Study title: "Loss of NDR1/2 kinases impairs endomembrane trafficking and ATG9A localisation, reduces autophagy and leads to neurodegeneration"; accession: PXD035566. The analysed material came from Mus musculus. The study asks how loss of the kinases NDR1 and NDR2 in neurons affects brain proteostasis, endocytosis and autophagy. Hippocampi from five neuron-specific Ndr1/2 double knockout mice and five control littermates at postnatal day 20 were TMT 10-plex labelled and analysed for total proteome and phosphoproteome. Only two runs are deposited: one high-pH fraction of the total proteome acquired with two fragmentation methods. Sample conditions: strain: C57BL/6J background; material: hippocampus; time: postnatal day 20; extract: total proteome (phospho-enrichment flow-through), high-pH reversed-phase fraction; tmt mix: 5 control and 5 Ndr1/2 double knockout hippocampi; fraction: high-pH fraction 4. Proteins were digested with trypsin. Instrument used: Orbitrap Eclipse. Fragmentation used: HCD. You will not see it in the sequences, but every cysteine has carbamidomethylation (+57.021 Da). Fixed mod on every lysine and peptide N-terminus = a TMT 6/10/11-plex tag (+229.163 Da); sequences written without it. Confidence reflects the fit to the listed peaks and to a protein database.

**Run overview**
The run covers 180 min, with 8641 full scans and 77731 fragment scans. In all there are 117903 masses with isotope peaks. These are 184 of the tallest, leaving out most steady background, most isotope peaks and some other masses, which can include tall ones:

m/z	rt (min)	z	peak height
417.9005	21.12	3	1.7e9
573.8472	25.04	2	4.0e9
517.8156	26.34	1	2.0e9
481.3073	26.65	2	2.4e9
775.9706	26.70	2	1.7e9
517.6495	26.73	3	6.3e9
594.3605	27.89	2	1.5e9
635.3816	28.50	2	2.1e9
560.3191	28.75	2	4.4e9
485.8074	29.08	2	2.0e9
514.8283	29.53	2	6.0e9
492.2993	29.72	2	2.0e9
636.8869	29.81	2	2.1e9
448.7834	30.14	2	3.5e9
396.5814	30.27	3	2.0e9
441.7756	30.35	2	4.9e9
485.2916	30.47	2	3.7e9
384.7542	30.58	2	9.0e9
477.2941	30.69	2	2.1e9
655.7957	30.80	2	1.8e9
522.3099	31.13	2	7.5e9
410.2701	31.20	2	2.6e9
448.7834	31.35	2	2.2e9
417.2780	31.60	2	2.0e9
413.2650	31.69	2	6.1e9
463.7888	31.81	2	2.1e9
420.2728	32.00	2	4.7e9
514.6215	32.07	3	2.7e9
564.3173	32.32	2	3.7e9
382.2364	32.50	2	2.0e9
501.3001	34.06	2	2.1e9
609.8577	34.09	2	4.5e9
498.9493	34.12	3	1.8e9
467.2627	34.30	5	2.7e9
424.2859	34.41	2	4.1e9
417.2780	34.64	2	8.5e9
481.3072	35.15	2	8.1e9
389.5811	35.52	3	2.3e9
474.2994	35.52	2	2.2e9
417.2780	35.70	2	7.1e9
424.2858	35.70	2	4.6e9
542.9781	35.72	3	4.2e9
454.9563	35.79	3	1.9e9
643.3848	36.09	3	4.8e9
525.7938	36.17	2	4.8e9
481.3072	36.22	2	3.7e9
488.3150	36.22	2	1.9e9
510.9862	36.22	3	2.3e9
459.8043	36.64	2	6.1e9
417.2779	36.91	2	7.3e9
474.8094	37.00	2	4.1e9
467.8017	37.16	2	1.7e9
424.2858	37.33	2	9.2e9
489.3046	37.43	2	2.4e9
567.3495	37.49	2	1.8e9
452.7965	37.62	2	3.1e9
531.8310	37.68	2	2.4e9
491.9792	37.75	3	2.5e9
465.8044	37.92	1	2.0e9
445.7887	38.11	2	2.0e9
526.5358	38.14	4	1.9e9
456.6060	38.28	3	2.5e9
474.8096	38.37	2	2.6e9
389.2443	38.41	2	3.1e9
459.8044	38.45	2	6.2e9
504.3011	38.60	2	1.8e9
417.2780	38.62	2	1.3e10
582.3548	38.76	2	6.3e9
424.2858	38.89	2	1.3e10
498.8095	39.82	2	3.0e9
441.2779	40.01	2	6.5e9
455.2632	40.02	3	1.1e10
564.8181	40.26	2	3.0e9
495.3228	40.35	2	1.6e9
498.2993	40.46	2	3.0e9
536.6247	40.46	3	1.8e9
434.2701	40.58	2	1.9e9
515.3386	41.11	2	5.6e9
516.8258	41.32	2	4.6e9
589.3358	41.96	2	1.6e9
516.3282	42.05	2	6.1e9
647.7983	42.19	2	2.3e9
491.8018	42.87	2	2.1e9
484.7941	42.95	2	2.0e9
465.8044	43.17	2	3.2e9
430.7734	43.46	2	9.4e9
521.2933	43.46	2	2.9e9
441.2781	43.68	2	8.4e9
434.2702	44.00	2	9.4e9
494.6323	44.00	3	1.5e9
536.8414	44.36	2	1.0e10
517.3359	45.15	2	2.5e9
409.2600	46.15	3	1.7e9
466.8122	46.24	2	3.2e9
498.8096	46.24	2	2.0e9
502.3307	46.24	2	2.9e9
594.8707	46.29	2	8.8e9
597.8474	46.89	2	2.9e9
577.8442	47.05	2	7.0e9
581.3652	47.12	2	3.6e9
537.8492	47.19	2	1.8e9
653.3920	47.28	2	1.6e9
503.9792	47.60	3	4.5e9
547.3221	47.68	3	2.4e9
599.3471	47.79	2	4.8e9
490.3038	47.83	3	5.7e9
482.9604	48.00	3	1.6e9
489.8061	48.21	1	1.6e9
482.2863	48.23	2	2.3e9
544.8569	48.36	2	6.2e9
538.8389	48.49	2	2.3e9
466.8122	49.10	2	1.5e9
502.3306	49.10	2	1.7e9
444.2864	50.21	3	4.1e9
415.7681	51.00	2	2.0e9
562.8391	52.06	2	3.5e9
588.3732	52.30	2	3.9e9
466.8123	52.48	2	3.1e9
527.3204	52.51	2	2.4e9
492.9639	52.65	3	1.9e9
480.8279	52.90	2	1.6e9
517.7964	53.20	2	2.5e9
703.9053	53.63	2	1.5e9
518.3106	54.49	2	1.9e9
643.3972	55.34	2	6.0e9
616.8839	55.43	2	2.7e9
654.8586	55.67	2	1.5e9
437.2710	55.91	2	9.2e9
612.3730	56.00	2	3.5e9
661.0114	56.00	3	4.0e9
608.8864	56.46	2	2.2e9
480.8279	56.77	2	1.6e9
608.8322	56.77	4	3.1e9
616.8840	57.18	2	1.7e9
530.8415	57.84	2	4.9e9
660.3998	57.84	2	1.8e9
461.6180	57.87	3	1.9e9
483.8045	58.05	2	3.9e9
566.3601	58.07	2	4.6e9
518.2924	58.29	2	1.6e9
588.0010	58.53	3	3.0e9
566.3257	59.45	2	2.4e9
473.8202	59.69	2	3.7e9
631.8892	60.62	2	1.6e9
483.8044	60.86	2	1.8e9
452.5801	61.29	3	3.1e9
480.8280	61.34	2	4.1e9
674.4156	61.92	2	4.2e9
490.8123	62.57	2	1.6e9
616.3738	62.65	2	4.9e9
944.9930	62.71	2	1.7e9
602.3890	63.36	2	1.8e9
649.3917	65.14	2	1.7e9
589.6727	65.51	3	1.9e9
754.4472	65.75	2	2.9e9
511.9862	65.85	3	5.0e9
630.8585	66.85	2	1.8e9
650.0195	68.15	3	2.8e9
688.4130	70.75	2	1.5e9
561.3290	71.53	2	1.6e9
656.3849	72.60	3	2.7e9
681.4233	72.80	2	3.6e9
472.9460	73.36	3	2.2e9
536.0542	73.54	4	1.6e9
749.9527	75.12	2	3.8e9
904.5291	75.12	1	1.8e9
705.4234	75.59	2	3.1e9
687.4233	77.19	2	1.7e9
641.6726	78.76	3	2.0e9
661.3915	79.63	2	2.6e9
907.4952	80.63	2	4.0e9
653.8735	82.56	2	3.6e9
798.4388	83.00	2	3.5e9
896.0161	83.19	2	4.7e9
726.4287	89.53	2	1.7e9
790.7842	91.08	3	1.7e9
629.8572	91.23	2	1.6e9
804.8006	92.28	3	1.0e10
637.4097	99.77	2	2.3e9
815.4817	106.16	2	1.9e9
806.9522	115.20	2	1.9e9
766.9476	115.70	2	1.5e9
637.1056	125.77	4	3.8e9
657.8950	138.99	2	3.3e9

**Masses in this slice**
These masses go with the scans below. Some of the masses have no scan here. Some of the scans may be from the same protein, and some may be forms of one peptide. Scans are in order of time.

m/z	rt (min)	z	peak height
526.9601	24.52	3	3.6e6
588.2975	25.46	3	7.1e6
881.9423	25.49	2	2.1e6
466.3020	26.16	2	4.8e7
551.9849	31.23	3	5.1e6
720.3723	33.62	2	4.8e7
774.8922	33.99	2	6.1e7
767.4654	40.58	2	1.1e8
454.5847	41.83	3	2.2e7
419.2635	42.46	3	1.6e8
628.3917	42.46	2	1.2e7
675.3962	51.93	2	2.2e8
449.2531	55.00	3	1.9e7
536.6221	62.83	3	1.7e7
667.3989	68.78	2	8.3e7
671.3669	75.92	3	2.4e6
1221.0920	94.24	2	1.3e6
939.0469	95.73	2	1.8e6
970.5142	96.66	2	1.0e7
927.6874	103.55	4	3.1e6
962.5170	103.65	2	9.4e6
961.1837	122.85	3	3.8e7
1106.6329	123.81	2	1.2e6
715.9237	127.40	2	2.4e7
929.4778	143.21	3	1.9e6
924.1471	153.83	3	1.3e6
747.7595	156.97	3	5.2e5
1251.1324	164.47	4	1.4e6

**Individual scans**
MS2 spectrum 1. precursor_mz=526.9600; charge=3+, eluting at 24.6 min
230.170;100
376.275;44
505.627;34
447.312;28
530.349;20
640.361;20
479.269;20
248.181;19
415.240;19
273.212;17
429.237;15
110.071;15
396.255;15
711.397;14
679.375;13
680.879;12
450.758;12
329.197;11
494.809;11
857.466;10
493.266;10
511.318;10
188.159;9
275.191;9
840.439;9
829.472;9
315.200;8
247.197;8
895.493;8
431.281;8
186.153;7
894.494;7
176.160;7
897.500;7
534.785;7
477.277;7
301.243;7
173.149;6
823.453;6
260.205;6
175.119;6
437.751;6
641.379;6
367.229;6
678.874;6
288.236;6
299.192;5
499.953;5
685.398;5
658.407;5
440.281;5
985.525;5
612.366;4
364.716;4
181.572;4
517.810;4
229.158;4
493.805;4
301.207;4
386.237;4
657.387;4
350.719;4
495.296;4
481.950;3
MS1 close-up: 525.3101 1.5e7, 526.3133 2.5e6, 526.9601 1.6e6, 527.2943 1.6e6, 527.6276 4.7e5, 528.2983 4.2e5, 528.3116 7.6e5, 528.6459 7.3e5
Assignment: ARAEAEQM(ox)AK
How sure: 99%
Lower-ranked matches: none in contention
Source protein: Flotillin-1 (Flot1, O08917)
Assignments: b2(2+) (229.158); intact tag (230.170); a1 (273.212); b1 (301.207); b4(2+) (329.197); b5(2+) (364.716); y1 (376.275); b6(2+) (429.237); b2-NH3 (440.281); y2 (447.312); b7(2+) (493.266); p-CH4SO(3+) (505.627); b3-NH3 (511.318); y3-CH4SO (530.349); b4-NH3 (640.361); b4 (657.387); y4-CH4SO (658.407); b5-NH3 (711.397); a6 (829.472); b6-NH3 (840.439); b6 (857.466); b7 (985.525)

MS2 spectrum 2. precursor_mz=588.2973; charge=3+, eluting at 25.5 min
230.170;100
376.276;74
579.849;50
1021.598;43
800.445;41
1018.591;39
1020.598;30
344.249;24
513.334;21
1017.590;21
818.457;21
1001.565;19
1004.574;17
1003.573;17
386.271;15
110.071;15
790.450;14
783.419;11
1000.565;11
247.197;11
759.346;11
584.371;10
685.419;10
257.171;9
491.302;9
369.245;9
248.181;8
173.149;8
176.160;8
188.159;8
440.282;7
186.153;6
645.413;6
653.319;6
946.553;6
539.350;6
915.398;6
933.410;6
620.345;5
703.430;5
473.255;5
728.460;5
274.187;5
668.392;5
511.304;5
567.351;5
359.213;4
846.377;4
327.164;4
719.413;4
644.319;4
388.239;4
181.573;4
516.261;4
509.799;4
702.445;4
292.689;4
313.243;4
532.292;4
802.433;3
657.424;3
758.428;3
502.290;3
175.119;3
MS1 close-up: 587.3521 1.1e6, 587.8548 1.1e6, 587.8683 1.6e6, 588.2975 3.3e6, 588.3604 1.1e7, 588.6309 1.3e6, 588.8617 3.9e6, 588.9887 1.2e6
Assignment: ENNGDSSM(ox)VAHK
How sure: 99%
Lower-ranked matches: none in contention
Source protein: Protein phosphatase 1E (Ppm1e, Q80TL0)
Assignments: imm(H) (110.071); intact tag (230.170); y2(2+) (257.171); y3(2+) (292.689); b1 (359.213); y1 (376.276); b2 (473.255); y2 (513.334); y3 (584.371); b4 (644.319); b5 (759.346); b6 (846.377); b7-H2O (915.398); b7 (933.410)

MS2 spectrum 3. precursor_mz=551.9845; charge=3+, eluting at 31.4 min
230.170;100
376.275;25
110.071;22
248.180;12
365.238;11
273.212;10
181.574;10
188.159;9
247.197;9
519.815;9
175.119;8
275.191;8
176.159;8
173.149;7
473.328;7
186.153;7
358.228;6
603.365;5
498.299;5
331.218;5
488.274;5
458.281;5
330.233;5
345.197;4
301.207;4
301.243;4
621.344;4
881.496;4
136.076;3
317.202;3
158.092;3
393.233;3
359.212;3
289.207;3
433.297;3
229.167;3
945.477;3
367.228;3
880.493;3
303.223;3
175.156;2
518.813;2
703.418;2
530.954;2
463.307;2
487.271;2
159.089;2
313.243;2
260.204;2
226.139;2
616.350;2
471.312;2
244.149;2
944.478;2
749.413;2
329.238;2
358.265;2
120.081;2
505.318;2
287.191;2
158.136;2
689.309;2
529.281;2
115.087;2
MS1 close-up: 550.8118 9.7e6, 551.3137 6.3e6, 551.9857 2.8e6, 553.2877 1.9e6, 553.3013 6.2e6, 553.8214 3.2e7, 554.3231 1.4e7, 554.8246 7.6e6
Assignment: no peptide assigned

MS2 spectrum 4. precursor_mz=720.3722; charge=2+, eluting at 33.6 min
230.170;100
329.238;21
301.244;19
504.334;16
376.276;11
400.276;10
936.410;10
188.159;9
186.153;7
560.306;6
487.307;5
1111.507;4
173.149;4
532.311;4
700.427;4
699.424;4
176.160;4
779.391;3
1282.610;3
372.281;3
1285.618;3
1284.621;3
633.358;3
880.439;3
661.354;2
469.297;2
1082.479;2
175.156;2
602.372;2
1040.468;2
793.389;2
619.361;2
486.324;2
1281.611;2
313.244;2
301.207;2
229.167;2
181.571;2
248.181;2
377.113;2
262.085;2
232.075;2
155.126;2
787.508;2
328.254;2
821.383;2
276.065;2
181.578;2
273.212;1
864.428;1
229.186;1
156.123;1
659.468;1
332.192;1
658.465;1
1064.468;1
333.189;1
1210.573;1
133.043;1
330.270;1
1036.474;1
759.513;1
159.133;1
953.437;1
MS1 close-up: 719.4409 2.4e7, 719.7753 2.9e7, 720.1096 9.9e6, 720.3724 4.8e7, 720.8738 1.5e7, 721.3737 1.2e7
Assignment: VACTCDQK
How sure: 99%
Lower-ranked matches: none in contention
Source protein: Glutamate decarboxylase 2 (Gad2, P48320)
Assignments: imm(C(cam)) (133.043); intact tag (230.170); a1 (301.244); b1 (329.238); a2 (372.281); y1 (376.276); internal TCD (377.113); b2 (400.276); y2-H2O (486.324); y2-NH3 (487.307); y2 (504.334); a3 (532.311); b3 (560.306); y3 (619.361); a4 (633.358); b4 (661.354); y4 (779.391); a5 (793.389); b5 (821.383); y5 (880.439); b6 (936.410); a7 (1036.474); y6 (1040.468); b7 (1064.468); y7 (1111.507)

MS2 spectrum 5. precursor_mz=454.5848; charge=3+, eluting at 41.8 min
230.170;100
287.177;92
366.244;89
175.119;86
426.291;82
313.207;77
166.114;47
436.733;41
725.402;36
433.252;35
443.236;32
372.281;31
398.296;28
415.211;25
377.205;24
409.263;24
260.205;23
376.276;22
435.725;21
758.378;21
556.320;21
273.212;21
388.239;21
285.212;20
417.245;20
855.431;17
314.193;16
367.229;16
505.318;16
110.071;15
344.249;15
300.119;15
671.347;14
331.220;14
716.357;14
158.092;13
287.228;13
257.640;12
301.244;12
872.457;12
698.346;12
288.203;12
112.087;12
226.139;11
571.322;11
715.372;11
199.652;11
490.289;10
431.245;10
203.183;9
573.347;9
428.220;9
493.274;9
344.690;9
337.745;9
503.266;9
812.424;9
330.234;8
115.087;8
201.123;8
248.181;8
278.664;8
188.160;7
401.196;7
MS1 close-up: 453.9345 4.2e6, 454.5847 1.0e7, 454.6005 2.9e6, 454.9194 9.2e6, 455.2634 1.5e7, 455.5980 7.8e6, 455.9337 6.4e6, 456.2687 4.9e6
Assignment: M(ox)IPSDLERR
How sure: 99%
Lower-ranked matches: none in contention
Source protein: Glutamate decarboxylase 2 (Gad2, P48320)
Assignments: imm(R-NH3) (112.087); y1-NH3 (158.092); y2(2+) (166.114); y1 (175.119); intact tag (230.170); y4-NH3(2+) (278.664); y4(2+) (287.177); internal PSD (300.119); y2-H2O (313.207); y2-NH3 (314.193); y2 (331.220); y5(2+) (344.690); b1 (377.205); b2-CH4SO (426.291); y7-NH3(2+) (428.220); p-CH4SO(3+) (433.252); y7(2+) (436.733); y3-NH3 (443.236); b2 (490.289); y8(2+) (493.274); y4-NH3 (556.320); y4 (573.347); y5-NH3 (671.347); internal PSDLER (698.346); b5-CH4SO (725.402); y6-NH3 (758.378); y7-NH3 (855.431); y7 (872.457)

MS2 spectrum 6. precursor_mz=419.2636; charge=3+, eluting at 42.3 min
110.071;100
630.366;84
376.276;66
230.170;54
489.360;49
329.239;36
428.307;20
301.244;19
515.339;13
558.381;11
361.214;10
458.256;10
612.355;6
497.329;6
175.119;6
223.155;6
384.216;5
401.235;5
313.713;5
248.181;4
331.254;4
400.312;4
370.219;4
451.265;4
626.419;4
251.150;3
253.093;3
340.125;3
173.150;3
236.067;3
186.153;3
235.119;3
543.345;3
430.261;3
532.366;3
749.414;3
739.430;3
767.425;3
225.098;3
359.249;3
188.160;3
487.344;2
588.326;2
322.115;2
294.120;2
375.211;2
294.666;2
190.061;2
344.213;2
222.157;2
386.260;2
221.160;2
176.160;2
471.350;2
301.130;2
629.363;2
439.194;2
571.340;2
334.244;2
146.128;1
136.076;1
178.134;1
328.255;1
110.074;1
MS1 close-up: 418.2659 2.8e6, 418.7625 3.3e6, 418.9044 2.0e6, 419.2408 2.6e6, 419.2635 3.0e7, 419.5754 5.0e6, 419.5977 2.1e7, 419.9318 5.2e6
Assignment: VVSDHLK
How sure: 99%
Lower-ranked matches: none in contention
Source protein: Protein phosphatase 1E (Ppm1e, Q80TL0)
Assignments: imm(H) (110.071); internal HL-CO (223.155); internal DH-CO (225.098); intact tag (230.170); internal HL (251.150); internal DH (253.093); a1 (301.244); y3(2+) (313.713); internal SDH-H2O (322.115); b1 (329.239); internal SDH (340.125); y1-NH3 (359.249); b5-H2O(2+) (375.211); y1 (376.276); b5(2+) (384.216); a2 (400.312); b2 (428.307); internal VSDH (439.194); y2-H2O (471.350); a3 (487.344); y2 (489.360); b3-H2O (497.329); b3 (515.339); b4-H2O (612.355); y3 (626.419); b4 (630.366); a5 (739.430); b5-H2O (749.414); b5 (767.425)

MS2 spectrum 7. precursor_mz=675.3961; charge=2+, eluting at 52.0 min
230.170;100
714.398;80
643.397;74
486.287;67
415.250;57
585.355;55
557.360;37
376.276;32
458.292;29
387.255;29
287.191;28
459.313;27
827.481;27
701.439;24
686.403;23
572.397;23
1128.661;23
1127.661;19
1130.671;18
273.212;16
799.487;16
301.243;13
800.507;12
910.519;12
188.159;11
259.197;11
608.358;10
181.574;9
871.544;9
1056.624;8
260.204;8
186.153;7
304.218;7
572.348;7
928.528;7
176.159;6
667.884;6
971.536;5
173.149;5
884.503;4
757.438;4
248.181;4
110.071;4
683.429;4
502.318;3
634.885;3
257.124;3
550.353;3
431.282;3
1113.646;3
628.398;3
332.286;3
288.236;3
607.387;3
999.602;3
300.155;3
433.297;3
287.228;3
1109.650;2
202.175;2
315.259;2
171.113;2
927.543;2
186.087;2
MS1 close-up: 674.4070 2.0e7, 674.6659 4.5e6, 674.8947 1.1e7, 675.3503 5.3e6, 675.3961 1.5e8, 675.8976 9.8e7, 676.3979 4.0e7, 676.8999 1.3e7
Assignment: GQAVELM(ox)K
How sure: 99%
Lower-ranked matches: none in contention
Source protein: Protein phosphatase 1E (Ppm1e, Q80TL0)
Assignments: internal AV (171.113); intact tag (230.170); a1 (259.197); b1 (287.191); internal AVE (300.155); y1 (376.276); a2 (387.255); b2 (415.250); a3 (458.292); y2-CH4SO (459.313); b3 (486.287); a4 (557.360); y3-CH4SO (572.397); b4 (585.355); p-CH4SO(2+) (643.397); a5 (686.403); y4-CH4SO (701.439); b5 (714.398); a6 (799.487); y5-CH4SO (800.507); b6 (827.481); y6-CH4SO (871.544); b7-CH4SO (910.519); y7-CH4SO (999.602)

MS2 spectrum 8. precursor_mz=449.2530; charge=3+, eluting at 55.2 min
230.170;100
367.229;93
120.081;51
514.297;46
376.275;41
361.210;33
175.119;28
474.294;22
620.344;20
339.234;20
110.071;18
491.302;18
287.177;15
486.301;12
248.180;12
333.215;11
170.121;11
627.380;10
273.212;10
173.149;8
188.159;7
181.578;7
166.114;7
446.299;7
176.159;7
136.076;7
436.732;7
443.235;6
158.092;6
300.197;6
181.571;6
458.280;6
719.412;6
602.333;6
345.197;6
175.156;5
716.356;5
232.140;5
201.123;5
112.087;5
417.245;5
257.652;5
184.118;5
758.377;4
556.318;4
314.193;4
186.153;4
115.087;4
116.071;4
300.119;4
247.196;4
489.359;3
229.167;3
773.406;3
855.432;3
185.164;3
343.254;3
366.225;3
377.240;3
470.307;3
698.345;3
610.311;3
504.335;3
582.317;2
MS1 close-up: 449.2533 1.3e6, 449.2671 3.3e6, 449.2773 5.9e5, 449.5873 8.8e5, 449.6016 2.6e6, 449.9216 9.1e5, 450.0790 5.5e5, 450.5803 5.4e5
Relative to scan 5, this peptide measures about 16.00 Da lighter. The peaks in common include that scan's y1, y2(2+), y4(2+) and y7(2+). Shifted by that mass: scan 5's b1 to 361.210, b2 to 474.294.
Assignment: MIPSDLERR
How sure: 99%
Lower-ranked matches: none in contention
Source protein: Glutamate decarboxylase 2 (Gad2, P48320)
Assignments: imm(R-NH3) (112.087); y1-NH3 (158.092); y2(2+) (166.114); y1 (175.119); intact tag (230.170); y4(2+) (287.177); internal PSD (300.119); y2-NH3 (314.193); a1 (333.215); b1 (361.210); y7(2+) (436.732); y3-NH3 (443.235); a2 (446.299); b2 (474.294); y4-NH3 (556.318); internal PSDLER (698.345); y6-NH3 (758.377); b5 (773.406); y7-NH3 (855.432)

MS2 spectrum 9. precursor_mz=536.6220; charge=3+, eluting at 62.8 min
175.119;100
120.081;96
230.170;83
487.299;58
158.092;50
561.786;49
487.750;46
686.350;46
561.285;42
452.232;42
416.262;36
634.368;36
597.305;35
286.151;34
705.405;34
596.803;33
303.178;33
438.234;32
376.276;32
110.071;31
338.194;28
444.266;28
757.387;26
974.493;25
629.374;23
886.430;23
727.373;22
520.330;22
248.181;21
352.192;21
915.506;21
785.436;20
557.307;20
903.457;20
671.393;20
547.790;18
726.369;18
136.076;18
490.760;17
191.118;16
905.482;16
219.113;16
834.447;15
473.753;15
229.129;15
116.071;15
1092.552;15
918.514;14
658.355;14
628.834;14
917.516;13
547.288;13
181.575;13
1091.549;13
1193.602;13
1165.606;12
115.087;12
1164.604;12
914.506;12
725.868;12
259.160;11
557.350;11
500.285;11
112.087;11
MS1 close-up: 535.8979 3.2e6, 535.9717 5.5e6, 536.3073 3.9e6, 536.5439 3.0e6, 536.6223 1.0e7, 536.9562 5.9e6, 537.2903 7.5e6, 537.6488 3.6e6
Assignment: MRGEAEAFAIGAR
How sure: 99%
Lower-ranked matches: none in contention
Source protein: Flotillin-1 (Flot1, O08917)
Assignments: imm(R-NH3) (112.087); imm(F) (120.081); y1-NH3 (158.092); y1 (175.119); internal AF-CO (191.118); internal AF (219.113); y2-NH3 (229.129); intact tag (230.170); b2(2+) (259.160); y3-NH3 (286.151); y3 (303.178); b4(2+) (352.192); y4 (416.262); b6(2+) (452.232); y5 (487.299); b7(2+) (487.750); b2-NH3 (500.285); b3-NH3 (557.307); b8(2+) (561.285); b8(2+) 13C (561.786); b9(2+) (596.803); b9(2+) 13C (597.305); y6 (634.368); b4-NH3 (686.350); y7 (705.405); b5-NH3 (757.387); y8 (834.447); b6-NH3 (886.430); b6 (903.457); y9 (905.482); b7 (974.493); y11 (1091.549); y11 13C (1092.552)

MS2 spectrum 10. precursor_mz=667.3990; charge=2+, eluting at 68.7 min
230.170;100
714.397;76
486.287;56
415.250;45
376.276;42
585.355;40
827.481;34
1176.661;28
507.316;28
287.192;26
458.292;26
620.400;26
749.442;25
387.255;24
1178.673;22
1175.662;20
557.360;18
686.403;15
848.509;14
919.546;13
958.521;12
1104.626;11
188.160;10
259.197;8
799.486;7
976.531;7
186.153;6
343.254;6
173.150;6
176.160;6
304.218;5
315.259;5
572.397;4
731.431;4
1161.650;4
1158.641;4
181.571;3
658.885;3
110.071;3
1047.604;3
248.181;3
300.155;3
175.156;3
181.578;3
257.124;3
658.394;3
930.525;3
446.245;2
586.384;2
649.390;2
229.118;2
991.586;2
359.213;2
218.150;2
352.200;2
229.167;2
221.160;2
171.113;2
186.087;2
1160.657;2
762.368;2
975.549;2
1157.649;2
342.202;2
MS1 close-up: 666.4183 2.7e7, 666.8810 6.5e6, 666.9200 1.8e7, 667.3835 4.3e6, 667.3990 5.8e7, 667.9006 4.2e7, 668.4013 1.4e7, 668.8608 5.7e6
Relative to scan 7, this peptide measures about 15.99 Da lighter. Shared peaks include that scan's b1, b2, b3, b4, b5, b6 and y1.
Assignment: GQAVELMK
How sure: 99%
Lower-ranked matches: none in contention
Source protein: Protein phosphatase 1E (Ppm1e, Q80TL0)
Assignments: internal AV (171.113); internal VE (229.118); intact tag (230.170); a1 (259.197); b1 (287.192); internal AVE (300.155); internal VEL (342.202); y1 (376.276); a2 (387.255); b2 (415.250); a3 (458.292); b3 (486.287); y2 (507.316); a4 (557.360); b4 (585.355); y3 (620.400); p-H2O(2+) (658.394); p-NH3(2+) (658.885); a5 (686.403); b5 (714.397); y4-H2O (731.431); y4 (749.442); a6 (799.486); b6 (827.481); y5 (848.509); y6 (919.546); a7 (930.525); b7 (958.521); y7 (1047.604)

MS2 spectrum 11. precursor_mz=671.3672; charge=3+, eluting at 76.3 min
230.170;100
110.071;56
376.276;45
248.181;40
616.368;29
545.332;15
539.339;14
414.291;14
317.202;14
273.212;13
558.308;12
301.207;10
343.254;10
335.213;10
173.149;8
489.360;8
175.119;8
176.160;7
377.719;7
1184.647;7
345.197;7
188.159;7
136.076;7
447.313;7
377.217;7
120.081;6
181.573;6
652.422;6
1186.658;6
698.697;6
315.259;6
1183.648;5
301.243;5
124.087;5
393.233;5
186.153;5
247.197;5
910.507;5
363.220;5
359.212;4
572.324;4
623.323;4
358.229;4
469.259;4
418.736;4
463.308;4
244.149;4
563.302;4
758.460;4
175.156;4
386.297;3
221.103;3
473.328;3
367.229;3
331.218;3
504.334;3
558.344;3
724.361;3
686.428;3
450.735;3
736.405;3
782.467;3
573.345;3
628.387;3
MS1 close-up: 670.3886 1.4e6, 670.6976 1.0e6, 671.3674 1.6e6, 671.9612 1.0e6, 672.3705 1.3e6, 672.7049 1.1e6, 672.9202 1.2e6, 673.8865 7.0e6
Assignment: AIMAHM(ox)TVEEIYK at M+2
How sure: 99%
Lower-ranked matches: none in contention
Source protein: Flotillin-1 (Flot1, O08917)
Assignments: imm(H) (110.071); imm(Y) (136.076); intact tag (230.170); a1 (273.212); b1 (301.207); y1 (376.276); b5(2+) (377.217); b5(2+) 13C (377.719); a2 (386.297); b2 (414.291); b6(2+) (450.735); y2 (539.339); b3 (545.332); b4 (616.368); y3 (652.422); y5 (910.507)

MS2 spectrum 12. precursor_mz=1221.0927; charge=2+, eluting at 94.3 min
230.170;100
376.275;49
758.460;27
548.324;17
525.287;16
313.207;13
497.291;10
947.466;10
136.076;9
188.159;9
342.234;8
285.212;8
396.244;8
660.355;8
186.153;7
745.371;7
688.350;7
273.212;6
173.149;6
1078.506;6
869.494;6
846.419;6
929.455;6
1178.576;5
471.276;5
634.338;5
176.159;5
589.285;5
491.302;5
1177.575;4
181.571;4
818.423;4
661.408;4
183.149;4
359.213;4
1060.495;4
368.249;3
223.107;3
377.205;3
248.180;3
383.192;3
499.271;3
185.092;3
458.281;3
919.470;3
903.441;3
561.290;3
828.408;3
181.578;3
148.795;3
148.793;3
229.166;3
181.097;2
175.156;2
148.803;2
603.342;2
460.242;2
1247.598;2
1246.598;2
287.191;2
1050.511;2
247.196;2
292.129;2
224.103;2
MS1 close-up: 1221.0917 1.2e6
Assignment: M(ox)MEYGTTM(ox)VSYQPLGDK
How sure: 50%
Lower-ranked matches: M(ox)M(ox)EYGTTMVSYQPLGDK - 40%
Source protein: Glutamate decarboxylase 2 (Gad2, P48320)
Assignments (first sequence): imm(Y) (136.076); intact tag (230.170); y1 (376.275); b1 (377.205); internal PLGD (383.192); y2 (491.302); y3 (548.324); y4 (661.408); y5 (758.460); y6-NH3 (869.494)

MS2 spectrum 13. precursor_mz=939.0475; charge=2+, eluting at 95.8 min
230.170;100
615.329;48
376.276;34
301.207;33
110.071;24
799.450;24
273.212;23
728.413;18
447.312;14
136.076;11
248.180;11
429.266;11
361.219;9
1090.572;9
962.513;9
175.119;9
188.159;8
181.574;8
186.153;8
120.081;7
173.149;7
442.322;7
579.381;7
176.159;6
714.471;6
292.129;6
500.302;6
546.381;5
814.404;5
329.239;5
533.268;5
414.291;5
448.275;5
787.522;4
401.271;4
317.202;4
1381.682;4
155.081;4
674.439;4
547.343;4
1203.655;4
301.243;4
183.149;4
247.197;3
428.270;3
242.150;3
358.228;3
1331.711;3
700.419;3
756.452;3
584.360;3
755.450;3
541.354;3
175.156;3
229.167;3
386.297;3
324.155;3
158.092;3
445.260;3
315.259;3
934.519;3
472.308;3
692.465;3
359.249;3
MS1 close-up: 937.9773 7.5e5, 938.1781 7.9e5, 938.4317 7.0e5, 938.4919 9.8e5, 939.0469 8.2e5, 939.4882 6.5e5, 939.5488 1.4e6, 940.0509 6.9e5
Assignment: AQADLAYQLQVAK
How sure: 99%
Lower-ranked matches: none in contention
Source protein: Flotillin-1 (Flot1, O08917)
Assignments: imm(Y) (136.076); intact tag (230.170); internal QL (242.150); a1 (273.212); internal YQ (292.129); b1 (301.207); y1-NH3 (359.249); y1 (376.276); a2 (401.271); b2 (429.266); y2 (447.312); a3 (472.308); b3 (500.302); internal YQLQ (533.268); y3 (546.381); b4 (615.329); y4 (674.439); a5 (700.419); b5 (728.413); y5 (787.522); b6 (799.450); a7 (934.519); b7 (962.513); b8 (1090.572); b9 (1203.655); b10 (1331.711)

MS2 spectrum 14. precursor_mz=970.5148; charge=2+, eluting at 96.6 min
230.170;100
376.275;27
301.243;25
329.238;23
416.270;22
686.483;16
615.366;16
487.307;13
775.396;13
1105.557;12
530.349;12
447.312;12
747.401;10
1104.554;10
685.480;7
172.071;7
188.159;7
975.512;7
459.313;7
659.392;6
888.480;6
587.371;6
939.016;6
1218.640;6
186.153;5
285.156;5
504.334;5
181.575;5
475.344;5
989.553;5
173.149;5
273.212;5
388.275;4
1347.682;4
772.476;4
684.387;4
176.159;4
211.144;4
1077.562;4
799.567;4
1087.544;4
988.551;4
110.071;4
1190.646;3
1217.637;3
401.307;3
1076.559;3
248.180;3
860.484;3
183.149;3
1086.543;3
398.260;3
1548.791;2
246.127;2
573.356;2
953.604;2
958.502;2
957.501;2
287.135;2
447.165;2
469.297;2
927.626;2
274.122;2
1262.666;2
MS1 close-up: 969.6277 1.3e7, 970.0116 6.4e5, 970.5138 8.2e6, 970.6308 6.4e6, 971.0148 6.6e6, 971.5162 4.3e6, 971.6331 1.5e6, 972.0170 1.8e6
Assignment: VSAQCLSEIEM(ox)AK
How sure: 99%
Lower-ranked matches: none in contention
Source protein: Flotillin-1 (Flot1, O08917)
Assignments: intact tag (230.170); internal SAQ (287.135); a1 (301.243); b1 (329.238); y1 (376.275); a2 (388.275); b2-H2O (398.260); b2 (416.270); internal SAQC (447.165); y2 (447.312); a3 (459.313); b3-H2O (469.297); b3 (487.307); y3-CH4SO (530.349); a4 (587.371); b4 (615.366); y4-CH4SO (659.392); a5 (747.401); y5-CH4SO (772.476); b5 (775.396); a6 (860.484); b6 (888.480); b7-H2O (957.501); b7-H2O 13C (958.502); b7 (975.512); y7-CH4SO (988.551); a8 (1076.559); a8 13C (1077.562); b8-H2O (1086.543); b8-H2O 13C (1087.544); b8 (1104.554); b8 13C (1105.557); b9 (1217.637)

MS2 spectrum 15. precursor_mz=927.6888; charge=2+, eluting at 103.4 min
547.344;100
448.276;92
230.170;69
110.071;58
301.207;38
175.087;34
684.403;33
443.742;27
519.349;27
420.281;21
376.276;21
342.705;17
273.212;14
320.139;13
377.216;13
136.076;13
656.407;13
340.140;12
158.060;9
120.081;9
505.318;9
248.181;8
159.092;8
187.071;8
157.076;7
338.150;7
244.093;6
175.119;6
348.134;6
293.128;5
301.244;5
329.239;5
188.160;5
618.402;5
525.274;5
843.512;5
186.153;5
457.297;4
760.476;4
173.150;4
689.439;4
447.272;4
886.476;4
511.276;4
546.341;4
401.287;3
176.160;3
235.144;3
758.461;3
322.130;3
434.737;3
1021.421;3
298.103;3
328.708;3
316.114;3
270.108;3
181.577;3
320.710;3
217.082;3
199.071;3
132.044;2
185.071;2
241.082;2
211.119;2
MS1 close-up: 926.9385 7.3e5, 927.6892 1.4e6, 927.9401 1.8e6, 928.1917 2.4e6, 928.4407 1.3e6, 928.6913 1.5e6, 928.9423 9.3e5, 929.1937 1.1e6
Assignment: not identified
Part of the spectrum fits: AFVHWYVGEGM(ox)EEGEFSEAREDM(ox)AALEK, charge 4, m/z 927.69; its peaks: y1 (376.276); b2 (448.276); y2 (505.318); b3 (547.344); y3 (618.402); b4 (684.403); y4 (689.439); y5 (760.476)

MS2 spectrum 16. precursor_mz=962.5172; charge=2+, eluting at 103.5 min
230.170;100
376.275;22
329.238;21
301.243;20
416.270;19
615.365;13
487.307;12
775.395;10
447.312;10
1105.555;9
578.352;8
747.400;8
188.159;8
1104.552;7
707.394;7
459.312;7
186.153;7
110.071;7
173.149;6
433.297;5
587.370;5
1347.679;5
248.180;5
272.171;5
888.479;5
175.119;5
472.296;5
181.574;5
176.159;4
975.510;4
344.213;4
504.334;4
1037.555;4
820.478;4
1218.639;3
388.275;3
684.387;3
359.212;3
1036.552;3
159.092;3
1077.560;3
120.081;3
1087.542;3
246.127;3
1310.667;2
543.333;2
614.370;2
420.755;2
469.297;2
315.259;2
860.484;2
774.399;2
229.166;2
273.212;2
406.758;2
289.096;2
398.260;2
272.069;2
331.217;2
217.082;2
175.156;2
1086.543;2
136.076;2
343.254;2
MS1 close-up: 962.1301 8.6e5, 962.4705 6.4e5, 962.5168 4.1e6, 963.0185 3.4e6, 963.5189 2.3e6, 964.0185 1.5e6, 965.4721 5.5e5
Against scan 14, this peptide measures about 16.00 Da lighter. Recurring here: scan 14's b3, b4, b5, b6, b7, b8, y1 and y2.
Assignment: VSAQCLSEIEMAK
How sure: 99%
Lower-ranked matches: none in contention
Source protein: Flotillin-1 (Flot1, O08917)
Assignments: internal SE (217.082); intact tag (230.170); internal QC (289.096); a1 (301.243); b1 (329.238); y1 (376.275); a2 (388.275); b2-H2O (398.260); b2 (416.270); y2 (447.312); a3 (459.312); b3-H2O (469.297); b3 (487.307); y3 (578.352); a4 (587.370); b4 (615.365); y4 (707.394); a5 (747.400); b5 (775.395); y5 (820.478); a6 (860.484); b6 (888.479); b7 (975.510); y7 (1036.552); y7 13C (1037.555); b8-H2O (1086.543); b8 (1104.552); b8 13C (1105.555)

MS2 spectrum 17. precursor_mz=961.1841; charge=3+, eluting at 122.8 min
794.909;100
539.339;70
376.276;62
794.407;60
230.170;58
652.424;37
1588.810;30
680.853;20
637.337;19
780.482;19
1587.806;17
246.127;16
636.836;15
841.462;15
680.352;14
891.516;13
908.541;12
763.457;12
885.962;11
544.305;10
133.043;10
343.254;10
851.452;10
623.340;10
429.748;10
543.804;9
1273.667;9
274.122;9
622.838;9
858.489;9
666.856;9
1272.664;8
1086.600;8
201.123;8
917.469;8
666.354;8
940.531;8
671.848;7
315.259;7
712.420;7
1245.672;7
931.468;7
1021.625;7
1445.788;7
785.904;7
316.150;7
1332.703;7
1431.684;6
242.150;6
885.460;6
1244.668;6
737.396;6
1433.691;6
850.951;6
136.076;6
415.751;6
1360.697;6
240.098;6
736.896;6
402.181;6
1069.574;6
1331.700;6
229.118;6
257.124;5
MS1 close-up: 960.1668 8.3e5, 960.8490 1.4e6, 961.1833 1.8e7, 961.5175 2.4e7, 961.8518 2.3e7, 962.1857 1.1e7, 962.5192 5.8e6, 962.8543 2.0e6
Assignment: ITREEVEGESLDLCLQQLYK
How sure: 99%
Lower-ranked matches: none in contention
Source protein: Protein phosphatase 1E (Ppm1e, Q80TL0)
Assignments: imm(C(cam)) (133.043); imm(Y) (136.076); internal SL (201.123); internal EV (229.118); intact tag (230.170); internal LQ (242.150); internal LC-CO (246.127); internal QQ (257.124); internal LC (274.122); a1 (315.259); internal SLD (316.150); b1 (343.254); y1 (376.276); internal CLQ (402.181); b5(2+) (429.748); y2 (539.339); b7(2+) (543.804); b7(2+) 13C (544.305); b9(2+) (636.836); b9(2+) 13C (637.337); y3 (652.424); b10(2+) (680.352); b10(2+) 13C (680.853); b4-NH3 (712.420); b11(2+) (736.896); b11(2+) 13C (737.396); y4-NH3 (763.457); y4 (780.482); b12(2+) (794.407); b12(2+) 13C (794.909); b5-NH3 (841.462); b13(2+) (850.951); b13(2+) 13C (851.452); b5 (858.489); y5-NH3 (891.516); y5 (908.541); b6-NH3 (940.531); y6 (1021.625); b7-NH3 (1069.574); b7 (1086.600); a9 (1244.668); a9 13C (1245.672); b9 (1272.664); b9 13C (1273.667); b12 (1587.806); b12 13C (1588.810)

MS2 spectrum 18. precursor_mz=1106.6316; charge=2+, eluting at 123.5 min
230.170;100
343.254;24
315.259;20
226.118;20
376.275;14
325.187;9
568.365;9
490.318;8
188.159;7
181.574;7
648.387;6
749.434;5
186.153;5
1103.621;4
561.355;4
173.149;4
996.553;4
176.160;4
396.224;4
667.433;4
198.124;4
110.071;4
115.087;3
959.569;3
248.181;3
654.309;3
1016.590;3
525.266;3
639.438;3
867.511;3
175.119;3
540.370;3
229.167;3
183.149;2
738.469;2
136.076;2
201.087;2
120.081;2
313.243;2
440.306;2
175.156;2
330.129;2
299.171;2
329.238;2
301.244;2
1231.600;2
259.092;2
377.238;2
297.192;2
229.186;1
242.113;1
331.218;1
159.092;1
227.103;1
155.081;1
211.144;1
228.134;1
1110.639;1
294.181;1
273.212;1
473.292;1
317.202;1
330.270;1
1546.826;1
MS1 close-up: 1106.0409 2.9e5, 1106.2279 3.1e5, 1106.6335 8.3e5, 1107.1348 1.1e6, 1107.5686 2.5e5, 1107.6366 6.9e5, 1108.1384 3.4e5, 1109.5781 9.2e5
Assignment: LPQVAEEISGPLTSANK
How sure: 99%
Lower-ranked matches: none in contention
Source protein: Flotillin-1 (Flot1, O08917)
Assignments: intact tag (230.170); internal SGP (242.113); internal QVA (299.171); a1 (315.259); internal PQV (325.187); internal AEE (330.129); b1 (343.254); y1 (376.275); internal PQVA (396.224); b2 (440.306); y2-NH3 (473.292); y2 (490.318); internal PQVAE (525.266); a3 (540.370); y3 (561.355); b3 (568.365); a4 (639.438); y4 (648.387); internal PQVAEE (654.309); b4 (667.433); b5 (738.469); y5 (749.434); b6 (867.511); y7 (959.569); b7 (996.553); y8 (1016.590); y9 (1103.621)

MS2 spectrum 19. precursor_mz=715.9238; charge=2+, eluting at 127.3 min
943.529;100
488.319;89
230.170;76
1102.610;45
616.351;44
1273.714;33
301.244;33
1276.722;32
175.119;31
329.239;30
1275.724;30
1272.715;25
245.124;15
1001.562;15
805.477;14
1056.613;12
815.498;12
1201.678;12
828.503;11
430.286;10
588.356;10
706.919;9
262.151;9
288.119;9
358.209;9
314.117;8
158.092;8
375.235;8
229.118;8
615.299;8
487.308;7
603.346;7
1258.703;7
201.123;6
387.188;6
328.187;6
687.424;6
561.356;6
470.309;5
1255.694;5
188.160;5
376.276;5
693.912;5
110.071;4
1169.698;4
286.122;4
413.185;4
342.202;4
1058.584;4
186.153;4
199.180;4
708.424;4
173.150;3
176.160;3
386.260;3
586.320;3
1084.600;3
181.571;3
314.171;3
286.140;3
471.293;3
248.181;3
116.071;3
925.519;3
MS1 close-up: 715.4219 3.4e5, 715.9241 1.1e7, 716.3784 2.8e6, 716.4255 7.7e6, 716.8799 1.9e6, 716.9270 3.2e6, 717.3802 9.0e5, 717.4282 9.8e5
Assignment: VTGEVLDILSR
How sure: 99%
Lower-ranked matches: none in contention
Source protein: Flotillin-1 (Flot1, O08917)
Assignments: y1-NH3 (158.092); y1 (175.119); internal LS (201.123); internal EV (229.118); intact tag (230.170); y2-NH3 (245.124); y2 (262.151); internal GEV (286.140); internal TGE (288.119); a1 (301.244); internal VLD (328.187); b1 (329.239); internal EVL (342.202); y3-NH3 (358.209); y3 (375.235); internal TGEV (387.188); b2 (430.286); y4-H2O (470.309); y4-NH3 (471.293); b3 (487.308); y4 (488.319); y5-NH3 (586.320); a4 (588.356); y5 (603.346); b4 (616.351); p-H2O(2+) (706.919); y7 (815.498); b6 (828.503); b7-H2O (925.519); b7 (943.529); y9 (1001.562); b8 (1056.613); y10-H2O (1084.600); y10 (1102.610); b9 (1169.698)

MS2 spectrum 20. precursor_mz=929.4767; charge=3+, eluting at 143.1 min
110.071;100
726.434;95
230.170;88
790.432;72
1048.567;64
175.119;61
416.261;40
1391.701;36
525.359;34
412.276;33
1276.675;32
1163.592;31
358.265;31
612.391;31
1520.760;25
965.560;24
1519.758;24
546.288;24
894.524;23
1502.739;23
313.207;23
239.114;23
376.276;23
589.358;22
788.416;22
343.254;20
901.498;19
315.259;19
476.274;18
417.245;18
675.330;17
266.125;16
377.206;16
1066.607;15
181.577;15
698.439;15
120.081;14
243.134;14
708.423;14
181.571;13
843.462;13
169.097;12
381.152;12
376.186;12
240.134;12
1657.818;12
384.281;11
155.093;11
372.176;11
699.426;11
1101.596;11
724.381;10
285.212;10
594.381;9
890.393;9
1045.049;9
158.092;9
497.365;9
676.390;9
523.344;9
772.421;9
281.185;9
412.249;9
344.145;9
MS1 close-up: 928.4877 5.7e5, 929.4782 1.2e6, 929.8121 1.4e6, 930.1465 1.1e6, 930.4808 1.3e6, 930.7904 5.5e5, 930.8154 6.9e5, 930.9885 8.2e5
Assignment: M(ox)VISNPAATHQDIDFLIEEIER
How sure: 99%
Lower-ranked matches: none in contention
Source protein: Glutamate decarboxylase 2 (Gad2, P48320)
Assignments: imm(H) (110.071); imm(F) (120.081); y1-NH3 (158.092); internal PA (169.097); y1 (175.119); intact tag (230.170); internal TH (239.114); internal PAA (240.134); internal IE (243.134); internal HQ (266.125); internal DID (344.145); internal IEE (372.176); internal IDF (376.186); b1 (377.206); internal HQD (381.152); b2-CH4SO (412.276); y3 (417.245); b2 (476.274); b3-CH4SO (525.359); y4 (546.288); b3 (589.358); b4-CH4SO (612.391); y5 (675.330); b4 (676.390); b5-CH4SO (726.434); b5-H2O (772.421); y6 (788.416); b5 (790.432); b7-CH4SO (894.524); y7 (901.498); b8-CH4SO (965.560); y8 (1048.567); b9-CH4SO (1066.607); y9 (1163.592); y10 (1276.675); y11 (1391.701); y12-NH3 (1502.739); y12 (1519.758); y12 13C (1520.760)

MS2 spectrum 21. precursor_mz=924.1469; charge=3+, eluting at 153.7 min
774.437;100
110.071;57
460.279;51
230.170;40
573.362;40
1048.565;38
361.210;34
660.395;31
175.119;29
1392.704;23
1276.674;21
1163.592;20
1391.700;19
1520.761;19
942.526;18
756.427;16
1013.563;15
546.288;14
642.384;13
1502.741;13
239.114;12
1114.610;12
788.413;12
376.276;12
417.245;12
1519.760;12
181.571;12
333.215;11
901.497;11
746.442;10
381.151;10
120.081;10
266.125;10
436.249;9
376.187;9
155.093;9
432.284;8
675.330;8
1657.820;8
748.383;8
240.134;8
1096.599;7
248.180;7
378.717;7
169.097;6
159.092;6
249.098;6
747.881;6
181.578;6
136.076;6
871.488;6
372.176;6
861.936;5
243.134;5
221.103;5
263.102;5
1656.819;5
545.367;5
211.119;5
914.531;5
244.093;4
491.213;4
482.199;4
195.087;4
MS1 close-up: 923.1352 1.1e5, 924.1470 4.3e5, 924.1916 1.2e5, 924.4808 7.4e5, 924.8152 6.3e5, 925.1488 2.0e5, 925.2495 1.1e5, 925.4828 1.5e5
Relative to scan 20, the neutral mass is about 15.99 Da lighter. The peaks in common include that scan's y5, y6, y7, y8, y9, y10, y11 and y12. Moved by the same mass: that scan's b1 to 361.210, b2 to 460.279, b3 to 573.362, b4 to 660.395, b5 to 774.437.
Assignment: MVISNPAATHQDIDFLIEEIER
How sure: 99%
Lower-ranked matches: none in contention
Source protein: Glutamate decarboxylase 2 (Gad2, P48320)
Assignments: imm(H) (110.071); imm(F) (120.081); internal PA (169.097); y1 (175.119); internal TH-CO (211.119); internal TH-H2O (221.103); intact tag (230.170); internal TH (239.114); internal PAA (240.134); internal IE (243.134); internal QD (244.093); internal DF (263.102); internal HQ (266.125); a1 (333.215); b1 (361.210); internal IEE (372.176); internal IDF (376.187); internal HQD (381.151); y3 (417.245); a2 (432.284); b2 (460.279); internal THQD (482.199); internal DIDF (491.213); a3 (545.367); y4 (546.288); b3 (573.362); b4-H2O (642.384); b4 (660.395); y5 (675.330); a5 (746.442); b12(2+) (747.881); b12(2+) 13C (748.383); b5-H2O (756.427); b5 (774.437); y6 (788.413); b14(2+) (861.936); b6 (871.488); y7 (901.497); a7 (914.531); b7 (942.526); b8 (1013.563); y8 (1048.565); b9-H2O (1096.599); b9 (1114.610); y9 (1163.592); y10 (1276.674); y11 (1391.700); y11 13C (1392.704); y12-NH3 (1502.741); y12 (1519.760); y12 13C (1520.761); y13 (1656.819); y13 13C (1657.820)

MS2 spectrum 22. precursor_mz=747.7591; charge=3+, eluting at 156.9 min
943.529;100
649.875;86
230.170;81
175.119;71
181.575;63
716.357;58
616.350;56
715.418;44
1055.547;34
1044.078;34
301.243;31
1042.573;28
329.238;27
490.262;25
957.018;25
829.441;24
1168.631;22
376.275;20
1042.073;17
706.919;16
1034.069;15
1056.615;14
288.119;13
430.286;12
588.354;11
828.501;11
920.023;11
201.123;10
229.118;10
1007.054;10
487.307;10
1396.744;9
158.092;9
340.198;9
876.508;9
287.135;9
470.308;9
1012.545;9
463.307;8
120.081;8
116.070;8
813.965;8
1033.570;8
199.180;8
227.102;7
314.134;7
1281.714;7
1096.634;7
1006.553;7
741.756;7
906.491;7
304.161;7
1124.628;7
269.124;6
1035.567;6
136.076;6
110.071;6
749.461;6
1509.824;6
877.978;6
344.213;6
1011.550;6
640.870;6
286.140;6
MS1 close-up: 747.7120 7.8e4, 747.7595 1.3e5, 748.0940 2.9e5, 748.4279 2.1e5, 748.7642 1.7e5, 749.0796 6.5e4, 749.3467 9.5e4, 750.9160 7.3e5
Compared with scan 19, the neutral mass is about 810.42 Da heavier. Recurring here: that scan's b1, b2, b3, b4, b6, b7, b8 and y1.
Assignment: VTGEVLDILSRLPESVER
How sure: 99%
Lower-ranked matches: none in contention
Source protein: Flotillin-1 (Flot1, O08917)
Assignments: y1-NH3 (158.092); y1 (175.119); internal LS (201.123); internal PE (227.102); internal EV (229.118); intact tag (230.170); internal GEV (286.140); y2-NH3 (287.135); internal TGE (288.119); a1 (301.243); y2 (304.161); internal PES (314.134); b1 (329.238); b2 (430.286); internal ILSR (470.308); b3 (487.307); y4 (490.262); a4 (588.354); b4 (616.350); y11-H2O(2+) (640.870); y11(2+) (649.875); b11(2+) (706.919); b5 (715.418); y6 (716.357); p-H2O(3+) (741.756); b6 (828.501); y7 (829.441); b14(2+) (876.508); y15(2+) (877.978); y16(2+) (906.491); b15(2+) (920.023); b7 (943.529); y17(2+) (957.018); y9-NH3 (1055.547); b8 (1056.615); y10-NH3 (1168.631); y11-NH3 (1281.714); y12-NH3 (1396.744); y13-NH3 (1509.824)

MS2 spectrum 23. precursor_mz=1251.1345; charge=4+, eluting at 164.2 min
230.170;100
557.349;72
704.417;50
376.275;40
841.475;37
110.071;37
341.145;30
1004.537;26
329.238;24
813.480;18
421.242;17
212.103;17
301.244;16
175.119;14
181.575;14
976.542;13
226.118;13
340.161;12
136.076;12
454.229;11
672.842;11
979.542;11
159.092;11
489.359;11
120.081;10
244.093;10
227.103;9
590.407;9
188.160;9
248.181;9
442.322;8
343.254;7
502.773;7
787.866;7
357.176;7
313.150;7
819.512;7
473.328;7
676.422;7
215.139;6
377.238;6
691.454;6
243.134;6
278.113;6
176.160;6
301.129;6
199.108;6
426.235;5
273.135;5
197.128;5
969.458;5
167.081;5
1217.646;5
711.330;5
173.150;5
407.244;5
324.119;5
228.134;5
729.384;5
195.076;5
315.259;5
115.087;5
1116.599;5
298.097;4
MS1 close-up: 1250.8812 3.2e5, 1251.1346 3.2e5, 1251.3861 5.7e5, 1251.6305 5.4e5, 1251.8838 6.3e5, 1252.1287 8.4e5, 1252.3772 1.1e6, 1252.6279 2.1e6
Assignment: VIDFHYPNELLQEYNWELADQPQNLEEILTHCQTTLK at M+1
How sure: 85%
Lower-ranked matches: none in contention
Source protein: Glutamate decarboxylase 2 (Gad2, P48320)
Assignments: imm(H) (110.071); imm(F) (120.081); imm(Y) (136.076); imm(W) (159.092); internal LT-H2O (197.128); internal PN (212.103); internal LT (215.139); internal QP (226.118); internal NL (228.134); intact tag (230.170); internal EL (243.134); internal NE (244.093); internal HY-CO (273.135); internal YN (278.113); internal HC (298.097); internal HY (301.129); a1 (301.244); b1 (329.238); internal PQN (340.161); internal PNE (341.145); internal NEL (357.176); y1 (376.275); b5(2+) (421.242); b2 (442.322); internal PNEL (454.229); y2 (489.359); b6(2+) (502.773); b3 (557.349); y3 (590.407); b9(2+) (672.842); a4 (676.422); y4 (691.454); b4 (704.417); internal PQNLEE (711.330); b10(2+) (729.384); a5 (813.480); y5 (819.512); b5 (841.475); a6 (976.542); y6 (979.542); b6 (1004.537); y7 (1116.599); y8 (1217.646)

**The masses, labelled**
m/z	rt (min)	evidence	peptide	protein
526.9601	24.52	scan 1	ARAEAEQM(ox)AK	Flot1
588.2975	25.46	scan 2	ENNGDSSM(ox)VAHK	Ppm1e
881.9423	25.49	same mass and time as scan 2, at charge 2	ENNGDSSM(ox)VAHK	Ppm1e
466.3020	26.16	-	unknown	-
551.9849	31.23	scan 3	unknown	-
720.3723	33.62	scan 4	VACTCDQK	Gad2
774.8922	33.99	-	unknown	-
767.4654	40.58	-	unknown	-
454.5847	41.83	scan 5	M(ox)IPSDLERR	Gad2
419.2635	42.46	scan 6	VVSDHLK	Ppm1e
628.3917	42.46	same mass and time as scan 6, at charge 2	VVSDHLK	Ppm1e
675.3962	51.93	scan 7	GQAVELM(ox)K	Ppm1e
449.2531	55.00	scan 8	MIPSDLERR	Gad2
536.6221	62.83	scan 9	MRGEAEAFAIGAR	Flot1
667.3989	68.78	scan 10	GQAVELMK	Ppm1e
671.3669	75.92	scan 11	AIMAHM(ox)TVEEIYK at M+2	Flot1
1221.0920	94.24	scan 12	M(ox)MEYGTTM(ox)VSYQPLGDK (site uncertain)	Gad2
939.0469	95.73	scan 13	AQADLAYQLQVAK	Flot1
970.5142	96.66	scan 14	VSAQCLSEIEM(ox)AK	Flot1
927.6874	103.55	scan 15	unknown	-
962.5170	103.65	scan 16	VSAQCLSEIEMAK	Flot1
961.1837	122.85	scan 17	ITREEVEGESLDLCLQQLYK	Ppm1e
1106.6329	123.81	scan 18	LPQVAEEISGPLTSANK	Flot1
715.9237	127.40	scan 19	VTGEVLDILSR	Flot1
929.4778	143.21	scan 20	M(ox)VISNPAATHQDIDFLIEEIER	Gad2
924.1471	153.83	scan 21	MVISNPAATHQDIDFLIEEIER	Gad2
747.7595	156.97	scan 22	VTGEVLDILSRLPESVER	Flot1
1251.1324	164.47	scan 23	VIDFHYPNELLQEYNWELADQPQNLEEILTHCQTTLK at M+1	Gad2

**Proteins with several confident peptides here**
- Scans 1, 9, 11, 13, 14, 16, 18, 19 and 22: 8 peptides of Flotillin-1 (Flot1, O08917). These scans cover residues 110-122, 199-211, 232-244, 318-340, 361-377 and 393-410 of its 428 residues.
- Scans 2, 6, 7, 10 and 17: 4 peptides of Protein phosphatase 1E (Ppm1e, Q80TL0). These scans cover residues 132-151, 355-362 and 446-464 of its 749 residues.
- Scans 4, 5, 8, 12, 20, 21 and 23: 5 peptides of Glutamate decarboxylase 2 (Gad2, P48320). These scans cover residues 71-78, 132-168, 310-318, 537-553 and 559-580 of its 585 residues.